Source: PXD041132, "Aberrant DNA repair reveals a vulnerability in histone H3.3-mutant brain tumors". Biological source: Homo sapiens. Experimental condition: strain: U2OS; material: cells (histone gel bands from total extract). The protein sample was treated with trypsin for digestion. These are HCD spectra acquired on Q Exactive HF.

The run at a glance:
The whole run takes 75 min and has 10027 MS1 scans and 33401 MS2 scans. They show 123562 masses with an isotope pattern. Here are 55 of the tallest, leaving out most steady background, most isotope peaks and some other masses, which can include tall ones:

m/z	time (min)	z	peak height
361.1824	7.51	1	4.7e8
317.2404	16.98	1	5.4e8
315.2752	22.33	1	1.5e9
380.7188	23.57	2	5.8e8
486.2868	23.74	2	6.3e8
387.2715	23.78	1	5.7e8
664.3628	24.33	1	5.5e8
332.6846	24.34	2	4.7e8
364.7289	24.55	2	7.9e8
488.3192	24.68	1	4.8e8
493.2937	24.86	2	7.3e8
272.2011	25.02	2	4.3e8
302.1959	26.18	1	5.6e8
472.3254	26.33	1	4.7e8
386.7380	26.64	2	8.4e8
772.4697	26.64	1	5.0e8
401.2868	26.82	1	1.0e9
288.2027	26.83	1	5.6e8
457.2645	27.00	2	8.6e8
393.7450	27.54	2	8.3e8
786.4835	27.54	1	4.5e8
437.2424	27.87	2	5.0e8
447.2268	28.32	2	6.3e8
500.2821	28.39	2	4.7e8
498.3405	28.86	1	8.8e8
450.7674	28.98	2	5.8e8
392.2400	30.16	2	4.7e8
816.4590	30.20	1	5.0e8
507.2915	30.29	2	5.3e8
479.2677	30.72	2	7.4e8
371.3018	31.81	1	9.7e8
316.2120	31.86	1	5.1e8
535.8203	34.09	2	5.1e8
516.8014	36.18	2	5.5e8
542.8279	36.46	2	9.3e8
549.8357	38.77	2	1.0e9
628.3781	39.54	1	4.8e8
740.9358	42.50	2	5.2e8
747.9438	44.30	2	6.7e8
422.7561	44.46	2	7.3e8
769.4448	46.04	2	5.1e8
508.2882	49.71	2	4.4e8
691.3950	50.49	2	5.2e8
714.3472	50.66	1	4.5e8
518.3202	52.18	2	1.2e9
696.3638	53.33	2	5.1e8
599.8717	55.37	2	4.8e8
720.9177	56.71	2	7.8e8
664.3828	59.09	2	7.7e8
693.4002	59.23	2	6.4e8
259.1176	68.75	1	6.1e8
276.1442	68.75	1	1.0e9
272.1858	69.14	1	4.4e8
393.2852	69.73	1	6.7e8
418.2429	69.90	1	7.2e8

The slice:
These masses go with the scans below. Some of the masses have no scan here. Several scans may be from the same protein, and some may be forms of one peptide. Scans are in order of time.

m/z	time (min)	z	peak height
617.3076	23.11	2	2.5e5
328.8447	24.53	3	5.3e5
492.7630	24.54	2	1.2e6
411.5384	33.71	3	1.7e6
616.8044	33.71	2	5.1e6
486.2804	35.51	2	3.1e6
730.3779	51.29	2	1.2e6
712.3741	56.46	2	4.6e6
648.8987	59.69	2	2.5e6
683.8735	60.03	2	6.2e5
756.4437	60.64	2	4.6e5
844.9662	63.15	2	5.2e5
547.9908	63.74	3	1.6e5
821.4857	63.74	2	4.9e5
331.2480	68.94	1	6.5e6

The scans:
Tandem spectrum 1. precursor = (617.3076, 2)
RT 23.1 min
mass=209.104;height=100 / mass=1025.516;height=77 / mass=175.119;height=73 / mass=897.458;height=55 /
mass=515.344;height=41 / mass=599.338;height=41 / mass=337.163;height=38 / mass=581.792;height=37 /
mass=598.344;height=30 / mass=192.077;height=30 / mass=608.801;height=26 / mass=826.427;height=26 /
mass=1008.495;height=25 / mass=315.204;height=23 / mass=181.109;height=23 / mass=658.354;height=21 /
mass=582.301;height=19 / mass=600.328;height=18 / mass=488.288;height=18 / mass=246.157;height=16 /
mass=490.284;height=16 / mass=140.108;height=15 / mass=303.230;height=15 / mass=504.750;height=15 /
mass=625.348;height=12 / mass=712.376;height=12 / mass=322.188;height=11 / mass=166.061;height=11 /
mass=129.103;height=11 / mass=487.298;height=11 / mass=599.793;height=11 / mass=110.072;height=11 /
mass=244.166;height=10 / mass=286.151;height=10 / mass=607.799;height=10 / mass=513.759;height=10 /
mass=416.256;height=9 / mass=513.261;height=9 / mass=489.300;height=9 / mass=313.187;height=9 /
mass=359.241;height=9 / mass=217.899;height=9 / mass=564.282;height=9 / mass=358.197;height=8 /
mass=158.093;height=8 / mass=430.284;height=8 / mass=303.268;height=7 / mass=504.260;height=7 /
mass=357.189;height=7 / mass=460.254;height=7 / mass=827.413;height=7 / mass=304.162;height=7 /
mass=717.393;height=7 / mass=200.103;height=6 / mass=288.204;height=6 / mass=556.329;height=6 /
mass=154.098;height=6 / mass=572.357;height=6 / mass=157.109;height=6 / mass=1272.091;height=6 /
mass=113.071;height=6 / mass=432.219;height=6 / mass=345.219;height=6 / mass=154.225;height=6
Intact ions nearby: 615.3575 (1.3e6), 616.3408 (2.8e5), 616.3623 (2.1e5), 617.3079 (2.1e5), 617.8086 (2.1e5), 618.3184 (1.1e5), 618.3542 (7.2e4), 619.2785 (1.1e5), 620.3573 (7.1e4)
Candidate peptides:
#1 AHQANSHK(prop)ER	90%
From: Uracil-DNA glycosylase (UNG, P13051)
Assigned peaks:
- H immonium, 110.07
- y1-H2O, 157.11
- y1-NH3, 158.09
- y1, 175.12
- a2, 181.11
- internal QA, 200.10
- b2, 209.10
- y2-H2O, 286.15
- y2, 304.16
- internal HK(prop), 322.19
- b3, 337.16
- y3, 488.29
- y8-H2O++, 504.26
- y8-NH3++, 504.75
- y8++, 513.26
- y8++ 13C, 513.76
- y9++, 581.79
- p-NH3++, 608.80
- y4, 625.35
- y5, 712.38
- y6, 826.43
- y7, 897.46
- y8-NH3, 1008.50
- y8, 1025.52

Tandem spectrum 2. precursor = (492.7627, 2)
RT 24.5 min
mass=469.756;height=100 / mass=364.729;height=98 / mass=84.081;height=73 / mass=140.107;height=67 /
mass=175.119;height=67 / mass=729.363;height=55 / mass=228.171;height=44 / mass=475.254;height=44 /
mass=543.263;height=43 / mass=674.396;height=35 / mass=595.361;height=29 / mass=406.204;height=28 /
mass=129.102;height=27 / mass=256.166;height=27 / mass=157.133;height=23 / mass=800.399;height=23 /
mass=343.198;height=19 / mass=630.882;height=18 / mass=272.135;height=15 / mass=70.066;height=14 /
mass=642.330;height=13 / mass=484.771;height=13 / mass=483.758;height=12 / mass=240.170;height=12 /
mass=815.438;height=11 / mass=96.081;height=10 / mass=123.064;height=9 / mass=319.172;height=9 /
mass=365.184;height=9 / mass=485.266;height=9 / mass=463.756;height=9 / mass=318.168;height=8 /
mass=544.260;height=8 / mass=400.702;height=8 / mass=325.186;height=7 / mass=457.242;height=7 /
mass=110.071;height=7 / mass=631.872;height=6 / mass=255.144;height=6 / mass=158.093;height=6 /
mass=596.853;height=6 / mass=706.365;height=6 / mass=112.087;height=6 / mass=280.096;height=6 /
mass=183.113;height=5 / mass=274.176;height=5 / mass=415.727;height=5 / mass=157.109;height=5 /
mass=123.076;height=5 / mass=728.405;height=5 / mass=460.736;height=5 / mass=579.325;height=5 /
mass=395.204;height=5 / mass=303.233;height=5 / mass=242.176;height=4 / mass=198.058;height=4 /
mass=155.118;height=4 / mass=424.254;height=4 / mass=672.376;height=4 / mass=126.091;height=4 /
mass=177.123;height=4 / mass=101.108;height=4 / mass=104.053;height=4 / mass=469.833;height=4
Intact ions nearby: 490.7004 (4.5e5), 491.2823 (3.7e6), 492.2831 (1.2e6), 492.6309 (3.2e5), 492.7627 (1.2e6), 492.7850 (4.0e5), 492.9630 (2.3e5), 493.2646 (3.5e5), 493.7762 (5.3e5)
Candidate peptides:
#1 K(prop)ASVHSSGR	90%
From: FACT complex subunit SPT16 (SUPT16H, Q9Y5B9)
Assigned peaks:
- H immonium, 110.07
- R-NH3 immonium, 112.09
- y1-H2O, 157.11
- a1, 157.13
- y1-NH3, 158.09
- y1, 175.12
- a2, 228.17
- b2, 256.17
- y5++, 272.14
- y3, 319.17
- b3-H2O, 325.19
- b3, 343.20
- y7++, 365.18
- internal ASVH, 395.20
- y8++, 400.70
- y4, 406.20
- b4-H2O, 424.25
- p-H2O++, 483.76
- y5, 543.26
- b5, 579.33
- y6, 642.33
- y7, 729.36
- y8, 800.40

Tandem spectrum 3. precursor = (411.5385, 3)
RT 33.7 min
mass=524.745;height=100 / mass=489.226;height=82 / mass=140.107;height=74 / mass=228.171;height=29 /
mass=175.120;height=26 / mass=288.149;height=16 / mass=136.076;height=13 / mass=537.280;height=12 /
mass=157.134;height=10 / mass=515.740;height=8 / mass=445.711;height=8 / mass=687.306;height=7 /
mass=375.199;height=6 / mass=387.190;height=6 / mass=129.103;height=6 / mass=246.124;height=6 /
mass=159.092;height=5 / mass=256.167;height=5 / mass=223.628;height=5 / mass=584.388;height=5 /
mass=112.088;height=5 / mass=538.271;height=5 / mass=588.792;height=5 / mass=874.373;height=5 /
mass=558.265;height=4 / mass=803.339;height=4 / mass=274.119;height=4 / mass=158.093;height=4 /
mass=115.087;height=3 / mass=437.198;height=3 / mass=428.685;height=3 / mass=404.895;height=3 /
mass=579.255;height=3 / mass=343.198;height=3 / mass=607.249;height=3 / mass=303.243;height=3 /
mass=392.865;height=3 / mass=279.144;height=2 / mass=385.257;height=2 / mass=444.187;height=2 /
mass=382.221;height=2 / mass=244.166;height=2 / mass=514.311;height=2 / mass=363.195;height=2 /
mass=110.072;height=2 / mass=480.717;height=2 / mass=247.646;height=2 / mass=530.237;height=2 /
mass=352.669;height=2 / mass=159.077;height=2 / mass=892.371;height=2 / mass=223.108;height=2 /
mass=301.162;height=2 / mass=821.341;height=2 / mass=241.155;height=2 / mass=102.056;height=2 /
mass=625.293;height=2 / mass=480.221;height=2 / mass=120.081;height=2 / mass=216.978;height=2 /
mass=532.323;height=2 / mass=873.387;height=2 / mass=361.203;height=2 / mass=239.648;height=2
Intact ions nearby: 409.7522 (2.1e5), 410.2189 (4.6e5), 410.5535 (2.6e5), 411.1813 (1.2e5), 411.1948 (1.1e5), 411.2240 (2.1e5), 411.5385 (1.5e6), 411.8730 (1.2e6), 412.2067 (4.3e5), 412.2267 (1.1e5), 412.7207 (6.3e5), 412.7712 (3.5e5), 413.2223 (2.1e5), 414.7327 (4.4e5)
Candidate peptides:
#1 K(prop)ASWEERDR	90%
From: Small ribosomal subunit protein mS22 (MRPS22, P82650)
Assigned peaks:
- E immonium, 102.06
- R-NH3 immonium, 112.09
- a1, 157.13
- y1-NH3, 158.09
- internal AS, 159.08
- W immonium, 159.09
- y1, 175.12
- y3++, 223.63
- a2, 228.17
- internal SW-CO, 246.12
- b2, 256.17
- internal SW, 274.12
- y4-H2O++, 279.14
- y4++, 288.15
- b3, 343.20
- y5++, 352.67
- y6-NH3++, 437.20
- y6++, 445.71
- y7-H2O++, 480.22
- y7-NH3++, 480.72
- y7++, 489.23
- y8-H2O++, 515.74
- y8++, 524.75
- y4-NH3, 558.27
- y5-NH3, 687.31
- y6-NH3, 873.39

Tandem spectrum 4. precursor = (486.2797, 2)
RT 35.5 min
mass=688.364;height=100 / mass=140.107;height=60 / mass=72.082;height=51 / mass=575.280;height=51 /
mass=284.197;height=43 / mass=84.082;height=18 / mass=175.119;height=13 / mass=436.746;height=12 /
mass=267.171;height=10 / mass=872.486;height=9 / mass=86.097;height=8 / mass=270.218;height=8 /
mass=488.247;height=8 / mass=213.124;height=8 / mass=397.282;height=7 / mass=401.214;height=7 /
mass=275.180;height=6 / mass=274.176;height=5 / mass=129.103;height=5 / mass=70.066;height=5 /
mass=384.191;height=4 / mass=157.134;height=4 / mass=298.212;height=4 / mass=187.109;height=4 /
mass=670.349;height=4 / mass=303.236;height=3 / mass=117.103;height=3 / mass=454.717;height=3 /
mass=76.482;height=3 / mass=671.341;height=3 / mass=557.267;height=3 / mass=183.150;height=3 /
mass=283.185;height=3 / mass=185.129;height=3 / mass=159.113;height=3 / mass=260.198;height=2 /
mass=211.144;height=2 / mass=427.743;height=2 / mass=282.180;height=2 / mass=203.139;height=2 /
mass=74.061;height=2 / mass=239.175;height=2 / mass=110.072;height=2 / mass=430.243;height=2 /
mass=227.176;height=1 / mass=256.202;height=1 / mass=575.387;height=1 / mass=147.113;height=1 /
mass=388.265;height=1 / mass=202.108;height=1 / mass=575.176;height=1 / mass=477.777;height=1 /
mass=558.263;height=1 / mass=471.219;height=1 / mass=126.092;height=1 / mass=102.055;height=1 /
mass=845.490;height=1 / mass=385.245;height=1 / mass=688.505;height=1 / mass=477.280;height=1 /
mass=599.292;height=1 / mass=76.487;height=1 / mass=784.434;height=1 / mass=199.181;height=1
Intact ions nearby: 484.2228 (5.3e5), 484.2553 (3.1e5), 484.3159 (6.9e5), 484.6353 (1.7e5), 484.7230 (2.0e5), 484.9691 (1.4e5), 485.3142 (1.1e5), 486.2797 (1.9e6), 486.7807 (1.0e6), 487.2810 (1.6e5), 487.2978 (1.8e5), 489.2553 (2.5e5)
Candidate peptides:
#1 VK(prop)LSSPER	90%
From: Coatomer subunit epsilon (COPE, O14579)
Assigned peaks:
- P immonium, 70.07
- V immonium, 72.08
- L/I immonium, 86.10
- E immonium, 102.06
- y1, 175.12
- a2, 256.20
- b2-NH3, 267.17
- internal K(prop)L-CO, 270.22
- b2, 284.20
- internal K(prop)L, 298.21
- y3-NH3, 384.19
- internal K(prop)LS, 385.25
- b3, 397.28
- y3, 401.21
- y7-H2O++, 427.74
- y7++, 436.75
- y4-NH3, 471.22
- p-H2O++, 477.28
- p-H2O++ 13C, 477.78
- y4, 488.25
- y5-H2O, 557.27
- y5, 575.28
- y6-H2O, 670.35
- y6-NH3, 671.34
- y6, 688.36
- y7, 872.49

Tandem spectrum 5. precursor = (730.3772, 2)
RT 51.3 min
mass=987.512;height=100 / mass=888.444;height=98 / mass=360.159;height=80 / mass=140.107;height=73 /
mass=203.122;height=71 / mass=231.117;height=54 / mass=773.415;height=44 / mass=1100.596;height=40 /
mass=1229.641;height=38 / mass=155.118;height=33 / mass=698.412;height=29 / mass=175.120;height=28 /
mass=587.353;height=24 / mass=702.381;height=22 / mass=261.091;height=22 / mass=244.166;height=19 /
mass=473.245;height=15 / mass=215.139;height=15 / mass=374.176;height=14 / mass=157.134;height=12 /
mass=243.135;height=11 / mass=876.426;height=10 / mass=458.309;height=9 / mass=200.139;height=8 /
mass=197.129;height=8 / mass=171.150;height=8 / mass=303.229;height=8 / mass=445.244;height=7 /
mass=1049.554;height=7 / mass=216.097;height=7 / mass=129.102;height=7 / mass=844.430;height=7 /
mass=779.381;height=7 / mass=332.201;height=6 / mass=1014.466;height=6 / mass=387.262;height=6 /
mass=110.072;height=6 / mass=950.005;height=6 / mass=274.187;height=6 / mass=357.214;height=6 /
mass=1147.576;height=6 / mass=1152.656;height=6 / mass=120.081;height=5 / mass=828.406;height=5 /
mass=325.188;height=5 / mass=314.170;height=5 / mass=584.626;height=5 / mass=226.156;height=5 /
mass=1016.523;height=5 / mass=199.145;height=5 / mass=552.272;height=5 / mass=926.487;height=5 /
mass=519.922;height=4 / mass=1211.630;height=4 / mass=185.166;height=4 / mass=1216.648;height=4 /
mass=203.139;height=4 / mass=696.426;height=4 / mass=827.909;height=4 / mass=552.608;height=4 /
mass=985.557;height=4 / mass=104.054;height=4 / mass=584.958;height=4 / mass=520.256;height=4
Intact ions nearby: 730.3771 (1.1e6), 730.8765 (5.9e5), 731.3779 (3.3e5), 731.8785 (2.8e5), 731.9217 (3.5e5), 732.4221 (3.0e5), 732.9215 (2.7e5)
Candidate peptides:
#1 VMEIVDADEK(prop)VR	90%
From: FACT complex subunit SPT16 (SUPT16H, Q9Y5B9)
Assigned peaks:
- M immonium, 104.05
- y1, 175.12
- a2, 203.12
- internal EI-CO, 215.14
- b2, 231.12
- internal EI, 243.14
- internal ME, 261.09
- y2, 274.19
- internal EK(prop), 314.17
- b3, 360.16
- internal MEI, 374.18
- y3, 458.31
- b4, 473.25
- y4, 587.35
- y5, 702.38
- y6, 773.42
- y7, 888.44
- y8, 987.51
- y9, 1100.60
- y10-H2O, 1211.63
- y10, 1229.64

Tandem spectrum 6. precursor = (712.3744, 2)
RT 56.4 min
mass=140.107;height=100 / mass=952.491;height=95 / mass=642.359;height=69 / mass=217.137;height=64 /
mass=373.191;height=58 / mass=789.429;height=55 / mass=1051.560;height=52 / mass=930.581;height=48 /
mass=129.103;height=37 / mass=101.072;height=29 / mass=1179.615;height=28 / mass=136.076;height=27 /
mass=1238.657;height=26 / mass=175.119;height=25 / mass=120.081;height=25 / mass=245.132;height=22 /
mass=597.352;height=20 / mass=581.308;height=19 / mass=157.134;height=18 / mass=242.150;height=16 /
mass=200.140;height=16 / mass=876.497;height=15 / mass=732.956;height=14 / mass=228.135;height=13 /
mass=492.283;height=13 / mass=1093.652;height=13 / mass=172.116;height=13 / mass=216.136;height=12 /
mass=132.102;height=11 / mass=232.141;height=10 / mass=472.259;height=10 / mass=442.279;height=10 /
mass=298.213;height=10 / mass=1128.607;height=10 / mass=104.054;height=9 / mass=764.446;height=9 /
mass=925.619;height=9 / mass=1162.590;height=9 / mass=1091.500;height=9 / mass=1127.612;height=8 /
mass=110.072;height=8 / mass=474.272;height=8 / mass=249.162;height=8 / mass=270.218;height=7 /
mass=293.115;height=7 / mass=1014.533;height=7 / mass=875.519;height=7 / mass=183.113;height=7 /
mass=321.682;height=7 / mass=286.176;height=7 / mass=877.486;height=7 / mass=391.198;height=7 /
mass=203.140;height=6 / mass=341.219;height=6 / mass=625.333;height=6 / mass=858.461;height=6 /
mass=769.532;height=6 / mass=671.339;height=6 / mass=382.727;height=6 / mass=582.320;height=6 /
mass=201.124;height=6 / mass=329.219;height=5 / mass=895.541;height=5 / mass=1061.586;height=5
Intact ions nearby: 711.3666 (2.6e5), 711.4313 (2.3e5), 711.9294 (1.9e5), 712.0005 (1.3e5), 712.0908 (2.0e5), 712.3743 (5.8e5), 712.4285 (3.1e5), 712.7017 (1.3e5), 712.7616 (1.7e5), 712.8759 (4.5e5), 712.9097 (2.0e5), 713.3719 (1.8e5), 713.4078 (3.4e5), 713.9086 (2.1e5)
Candidate peptides:
#1 MIQVYFPK(prop)EGR	90%
From: Small ribosomal subunit protein mS22 (MRPS22, P82650)
Assigned peaks:
- Q immonium, 101.07
- M immonium, 104.05
- F immonium, 120.08
- Y immonium, 136.08
- y1, 175.12
- internal QV-CO, 200.14
- a2, 217.14
- internal QV, 228.14
- y2, 232.14
- internal IQ, 242.15
- b2, 245.13
- y5++, 321.68
- internal IQV, 341.22
- b3, 373.19
- internal QVY, 391.20
- b4, 472.26
- y9-H2O++, 581.31
- y5-NH3, 625.33
- y5, 642.36
- y6, 789.43
- y7, 952.49
- y8, 1051.56
- y9-NH3, 1162.59
- y9, 1179.62

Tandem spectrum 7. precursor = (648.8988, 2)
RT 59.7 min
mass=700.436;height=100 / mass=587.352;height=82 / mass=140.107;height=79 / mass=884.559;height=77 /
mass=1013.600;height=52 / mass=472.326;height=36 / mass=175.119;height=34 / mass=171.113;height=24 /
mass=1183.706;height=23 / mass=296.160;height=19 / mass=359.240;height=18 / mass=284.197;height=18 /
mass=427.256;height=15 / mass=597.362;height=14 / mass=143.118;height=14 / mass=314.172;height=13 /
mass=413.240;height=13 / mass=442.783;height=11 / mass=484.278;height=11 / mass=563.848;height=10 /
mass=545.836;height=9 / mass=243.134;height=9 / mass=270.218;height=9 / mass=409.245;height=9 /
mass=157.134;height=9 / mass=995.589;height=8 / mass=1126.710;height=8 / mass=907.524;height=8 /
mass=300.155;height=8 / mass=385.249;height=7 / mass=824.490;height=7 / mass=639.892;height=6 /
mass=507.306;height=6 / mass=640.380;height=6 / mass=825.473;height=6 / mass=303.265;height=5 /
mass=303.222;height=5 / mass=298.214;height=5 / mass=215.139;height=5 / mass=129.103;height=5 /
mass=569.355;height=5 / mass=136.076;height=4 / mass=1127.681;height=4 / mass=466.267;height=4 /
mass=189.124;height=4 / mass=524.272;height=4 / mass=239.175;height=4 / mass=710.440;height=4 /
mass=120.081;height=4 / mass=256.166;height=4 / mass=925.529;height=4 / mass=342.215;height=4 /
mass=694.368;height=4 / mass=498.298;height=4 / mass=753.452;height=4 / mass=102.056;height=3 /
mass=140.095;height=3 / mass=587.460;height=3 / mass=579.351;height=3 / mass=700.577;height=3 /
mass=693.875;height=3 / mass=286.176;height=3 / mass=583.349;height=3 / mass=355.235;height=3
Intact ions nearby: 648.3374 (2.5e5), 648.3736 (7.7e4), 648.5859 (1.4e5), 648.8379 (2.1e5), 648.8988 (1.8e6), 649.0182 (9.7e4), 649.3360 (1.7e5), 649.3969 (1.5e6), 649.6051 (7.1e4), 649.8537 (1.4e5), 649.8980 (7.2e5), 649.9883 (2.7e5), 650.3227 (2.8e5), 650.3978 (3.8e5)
Candidate peptides:
#1 IVAEAIARARAR	85%
From: Chromodomain-helicase-DNA-binding protein 8 (CHD8, Q9HCK8)
Assigned peaks:
- E immonium, 102.06
- internal VA-CO, 143.12
- internal VA, 171.11
- y1, 175.12
- internal AIA, 256.17
- b3, 284.20
- internal EAI-H2O, 296.16
- internal VAE, 300.16
- internal EAI, 314.17
- a4, 385.25
- b4, 413.24
- y8++, 442.78
- b5-H2O, 466.27
- b5, 484.28
- y9-H2O++, 498.30
- y9++, 507.31
- b6-H2O, 579.35
- y11-H2O++, 583.35
- b6, 597.36
- p-H2O++, 639.89
- p-NH3++, 640.38
- y6, 700.44
- y8, 884.56
- y9-H2O, 995.59
- y9, 1013.60
- y11, 1183.71

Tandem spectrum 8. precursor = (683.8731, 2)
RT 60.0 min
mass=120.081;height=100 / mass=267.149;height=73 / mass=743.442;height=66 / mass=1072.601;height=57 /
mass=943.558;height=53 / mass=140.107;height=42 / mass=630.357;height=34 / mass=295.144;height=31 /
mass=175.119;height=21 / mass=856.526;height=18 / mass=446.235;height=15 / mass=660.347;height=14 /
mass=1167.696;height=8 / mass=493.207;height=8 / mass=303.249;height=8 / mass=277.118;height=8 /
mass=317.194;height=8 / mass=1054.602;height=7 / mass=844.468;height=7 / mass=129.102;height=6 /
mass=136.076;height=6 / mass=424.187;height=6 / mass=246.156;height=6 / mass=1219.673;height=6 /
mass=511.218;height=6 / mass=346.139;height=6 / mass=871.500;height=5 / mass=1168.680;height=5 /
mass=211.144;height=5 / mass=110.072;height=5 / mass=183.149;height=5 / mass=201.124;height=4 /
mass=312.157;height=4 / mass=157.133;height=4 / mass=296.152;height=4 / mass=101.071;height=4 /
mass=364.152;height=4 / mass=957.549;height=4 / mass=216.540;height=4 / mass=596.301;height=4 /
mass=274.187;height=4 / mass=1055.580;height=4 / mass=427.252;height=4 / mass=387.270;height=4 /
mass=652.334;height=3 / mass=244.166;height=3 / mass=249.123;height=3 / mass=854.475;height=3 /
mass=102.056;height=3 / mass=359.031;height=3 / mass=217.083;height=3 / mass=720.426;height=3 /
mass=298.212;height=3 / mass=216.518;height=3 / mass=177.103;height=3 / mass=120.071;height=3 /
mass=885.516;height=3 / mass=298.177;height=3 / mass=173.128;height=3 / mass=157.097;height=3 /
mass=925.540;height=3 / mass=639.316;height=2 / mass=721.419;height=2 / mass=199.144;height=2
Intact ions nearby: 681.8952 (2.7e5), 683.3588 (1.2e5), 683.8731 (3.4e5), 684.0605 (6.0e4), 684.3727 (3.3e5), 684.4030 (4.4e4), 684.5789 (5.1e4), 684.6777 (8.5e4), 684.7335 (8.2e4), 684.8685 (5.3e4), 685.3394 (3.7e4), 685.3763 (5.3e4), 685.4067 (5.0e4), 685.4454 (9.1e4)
Candidate peptides:
#1 FFESIIK(prop)EAAR	90%
From: Cancer/testis antigen family 45 member A1 (CT45A1, Q5HYN5) (or a close relative)
Assigned peaks:
- E immonium, 102.06
- F immonium, 120.08
- internal SI-CO, 173.13
- y1, 175.12
- internal SI, 201.12
- internal ES, 217.08
- y2, 246.16
- internal FE-CO, 249.12
- a2, 267.15
- internal FE, 277.12
- b2, 295.14
- internal IK(prop), 298.21
- y3, 317.19
- internal FES-H2O, 346.14
- internal FES, 364.15
- b3, 424.19
- internal IK(prop)E, 427.25
- y4, 446.24
- b4-H2O, 493.21
- b4, 511.22
- y5, 630.36
- y6, 743.44
- y7, 856.53
- y8-H2O, 925.54
- y8, 943.56
- y9-NH3, 1055.58
- y9, 1072.60
- y10, 1219.67

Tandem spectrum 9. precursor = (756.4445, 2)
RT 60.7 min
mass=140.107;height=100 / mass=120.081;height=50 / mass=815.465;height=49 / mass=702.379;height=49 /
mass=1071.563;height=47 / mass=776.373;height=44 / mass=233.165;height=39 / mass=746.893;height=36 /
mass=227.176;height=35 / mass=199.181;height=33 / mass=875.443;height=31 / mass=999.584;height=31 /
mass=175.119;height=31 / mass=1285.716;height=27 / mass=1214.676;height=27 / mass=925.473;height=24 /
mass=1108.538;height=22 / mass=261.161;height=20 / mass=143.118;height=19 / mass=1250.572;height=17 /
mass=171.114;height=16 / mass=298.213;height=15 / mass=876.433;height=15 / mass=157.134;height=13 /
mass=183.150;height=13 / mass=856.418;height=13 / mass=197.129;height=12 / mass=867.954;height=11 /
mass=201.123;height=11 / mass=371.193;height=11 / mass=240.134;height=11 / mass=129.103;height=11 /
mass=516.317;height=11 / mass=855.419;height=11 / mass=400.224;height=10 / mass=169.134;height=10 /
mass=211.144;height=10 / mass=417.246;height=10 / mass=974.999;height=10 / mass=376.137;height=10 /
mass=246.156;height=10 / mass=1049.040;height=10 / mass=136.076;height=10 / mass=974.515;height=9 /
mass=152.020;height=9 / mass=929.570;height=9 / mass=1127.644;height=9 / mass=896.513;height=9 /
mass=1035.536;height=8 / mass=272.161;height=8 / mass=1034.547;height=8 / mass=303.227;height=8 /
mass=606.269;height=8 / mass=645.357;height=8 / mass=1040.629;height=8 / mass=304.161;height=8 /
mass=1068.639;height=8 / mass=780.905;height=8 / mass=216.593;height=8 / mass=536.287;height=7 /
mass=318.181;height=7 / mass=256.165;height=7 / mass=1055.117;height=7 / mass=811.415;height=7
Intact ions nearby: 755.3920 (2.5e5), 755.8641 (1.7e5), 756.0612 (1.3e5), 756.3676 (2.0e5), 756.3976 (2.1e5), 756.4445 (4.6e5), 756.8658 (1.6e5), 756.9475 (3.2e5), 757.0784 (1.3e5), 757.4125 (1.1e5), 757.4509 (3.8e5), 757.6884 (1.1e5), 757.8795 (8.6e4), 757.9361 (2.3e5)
Candidate peptides:
#1 LLASQK(prop)LGEVLER	90%
From: Uncharacterized protein C8orf58 (C8orf58, Q8NAV2)
Assigned peaks:
- y1, 175.12
- a2, 199.18
- b2, 227.18
- internal LAS, 272.16
- b3, 298.21
- y2, 304.16
- y3-NH3, 400.22
- y3, 417.25
- y4, 516.32
- y5, 645.36
- y6, 702.38
- y7, 815.47
- y8, 999.58
- y9, 1127.64
- y10, 1214.68
- y11, 1285.72

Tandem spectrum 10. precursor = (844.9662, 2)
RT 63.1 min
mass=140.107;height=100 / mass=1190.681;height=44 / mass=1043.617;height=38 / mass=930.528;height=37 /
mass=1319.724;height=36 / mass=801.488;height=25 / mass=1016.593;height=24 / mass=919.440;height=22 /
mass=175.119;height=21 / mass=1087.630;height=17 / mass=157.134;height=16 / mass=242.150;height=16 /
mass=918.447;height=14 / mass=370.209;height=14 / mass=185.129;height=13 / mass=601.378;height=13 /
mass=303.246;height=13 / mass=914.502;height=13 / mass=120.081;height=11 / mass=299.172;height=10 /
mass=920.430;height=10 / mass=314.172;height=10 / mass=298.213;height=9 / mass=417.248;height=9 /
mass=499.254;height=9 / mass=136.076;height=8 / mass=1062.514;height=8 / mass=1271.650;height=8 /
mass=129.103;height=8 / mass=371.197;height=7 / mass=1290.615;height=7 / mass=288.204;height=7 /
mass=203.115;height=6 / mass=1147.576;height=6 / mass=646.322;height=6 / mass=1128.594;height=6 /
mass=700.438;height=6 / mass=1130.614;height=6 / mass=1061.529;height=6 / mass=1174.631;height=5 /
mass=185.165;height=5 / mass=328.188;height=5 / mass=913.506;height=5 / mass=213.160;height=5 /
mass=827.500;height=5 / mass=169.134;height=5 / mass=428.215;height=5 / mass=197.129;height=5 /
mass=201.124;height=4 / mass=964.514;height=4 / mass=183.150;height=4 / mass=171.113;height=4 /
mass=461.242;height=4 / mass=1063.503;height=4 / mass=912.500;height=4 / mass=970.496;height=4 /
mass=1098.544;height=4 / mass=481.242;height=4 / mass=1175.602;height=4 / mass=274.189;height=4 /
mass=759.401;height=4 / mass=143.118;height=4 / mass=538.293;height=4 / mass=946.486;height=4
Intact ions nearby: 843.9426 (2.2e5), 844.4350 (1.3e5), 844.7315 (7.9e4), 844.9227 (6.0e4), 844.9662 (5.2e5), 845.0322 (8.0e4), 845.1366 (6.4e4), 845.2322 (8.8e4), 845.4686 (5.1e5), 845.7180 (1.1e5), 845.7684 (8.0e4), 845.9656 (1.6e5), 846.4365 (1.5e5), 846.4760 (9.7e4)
Candidate peptides:
#1 AGGK(prop)EFLETVK(prop)ELR	90%
From: Core histone macro-H2A.2 (MACROH2A2, Q9P0M6)
Assigned peaks:
- F immonium, 120.08
- y1, 175.12
- y2, 288.20
- internal GGK(prop), 299.17
- b4, 370.21
- b7-H2O++, 371.20
- y3, 417.25
- internal GGK(prop)E, 428.22
- internal K(prop)EF, 461.24
- b5-H2O, 481.24
- b5, 499.25
- b6, 646.32
- y5, 700.44
- b7, 759.40
- y6, 801.49
- y7-NH3, 913.51
- y7, 930.53
- y8, 1043.62
- y9, 1190.68
- y10, 1319.72

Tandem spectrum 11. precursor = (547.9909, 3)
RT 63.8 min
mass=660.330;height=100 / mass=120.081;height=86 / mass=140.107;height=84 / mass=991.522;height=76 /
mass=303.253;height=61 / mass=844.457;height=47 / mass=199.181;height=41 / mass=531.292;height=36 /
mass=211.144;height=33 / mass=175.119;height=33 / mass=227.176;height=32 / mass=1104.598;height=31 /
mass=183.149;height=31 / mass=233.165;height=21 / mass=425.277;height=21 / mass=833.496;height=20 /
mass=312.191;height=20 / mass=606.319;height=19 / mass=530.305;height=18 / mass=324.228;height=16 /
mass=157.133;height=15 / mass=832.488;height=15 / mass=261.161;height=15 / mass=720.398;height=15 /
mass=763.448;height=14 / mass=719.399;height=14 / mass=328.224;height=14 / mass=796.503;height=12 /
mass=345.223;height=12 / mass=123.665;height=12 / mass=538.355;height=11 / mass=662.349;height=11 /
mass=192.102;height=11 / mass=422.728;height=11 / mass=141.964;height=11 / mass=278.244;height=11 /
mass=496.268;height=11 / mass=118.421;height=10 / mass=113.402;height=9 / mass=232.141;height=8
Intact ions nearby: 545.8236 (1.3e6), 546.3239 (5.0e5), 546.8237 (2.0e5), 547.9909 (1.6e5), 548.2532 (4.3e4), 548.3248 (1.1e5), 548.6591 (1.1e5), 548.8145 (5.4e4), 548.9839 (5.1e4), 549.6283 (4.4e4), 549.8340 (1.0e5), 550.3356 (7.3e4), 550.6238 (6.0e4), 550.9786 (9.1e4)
Candidate peptides:
#1 ILTPIIFK(prop)EENLR	90%
From: Small ribosomal subunit protein mS22 (MRPS22, P82650)
Assigned peaks:
- F immonium, 120.08
- y1, 175.12
- internal PI-CO, 183.15
- a2, 199.18
- internal PI, 211.14
- b2, 227.18
- internal IF-CO, 233.17
- internal IF, 261.16
- internal LTP, 312.19
- internal PII, 324.23
- b3, 328.22
- y6++, 422.73
- b4, 425.28
- y7++, 496.27
- y4, 531.29
- b5, 538.36
- y5, 660.33
- y6, 844.46
- y7, 991.52
- y8, 1104.60

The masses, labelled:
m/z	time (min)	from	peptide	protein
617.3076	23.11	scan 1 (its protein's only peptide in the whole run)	AHQANSHK(prop)ER	UNG (rests on one peptide)
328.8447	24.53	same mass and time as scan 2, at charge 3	K(prop)ASVHSSGR	SUPT16H
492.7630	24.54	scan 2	K(prop)ASVHSSGR	SUPT16H
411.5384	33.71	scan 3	K(prop)ASWEERDR	MRPS22
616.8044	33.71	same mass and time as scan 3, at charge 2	K(prop)ASWEERDR	MRPS22
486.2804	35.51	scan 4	VK(prop)LSSPER	COPE
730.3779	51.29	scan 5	VMEIVDADEK(prop)VR	SUPT16H
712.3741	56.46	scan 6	MIQVYFPK(prop)EGR	MRPS22
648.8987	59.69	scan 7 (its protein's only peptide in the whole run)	IVAEAIARARAR	CHD8 (rests on one peptide)
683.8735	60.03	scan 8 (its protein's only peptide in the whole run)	FFESIIK(prop)EAAR	CT45A1 (or a close relative) (rests on one peptide)
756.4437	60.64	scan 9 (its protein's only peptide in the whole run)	LLASQK(prop)LGEVLER	C8orf58 (rests on one peptide)
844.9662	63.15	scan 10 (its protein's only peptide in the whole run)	AGGK(prop)EFLETVK(prop)ELR	MACROH2A2 (rests on one peptide)
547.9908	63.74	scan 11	ILTPIIFK(prop)EENLR	MRPS22
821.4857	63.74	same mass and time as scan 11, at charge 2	ILTPIIFK(prop)EENLR	MRPS22
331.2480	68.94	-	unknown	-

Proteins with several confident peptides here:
- Scans 2 and 5: 2 peptides of FACT complex subunit SPT16 (SUPT16H, Q9Y5B9). These scans cover residues 202-213 and 1021-1029 of its 1047 residues.
- Scans 3, 6 and 11: 3 peptides of Small ribosomal subunit protein mS22 (MRPS22, P82650). These scans cover residues 183-202 and 204-216 of its 360 residues.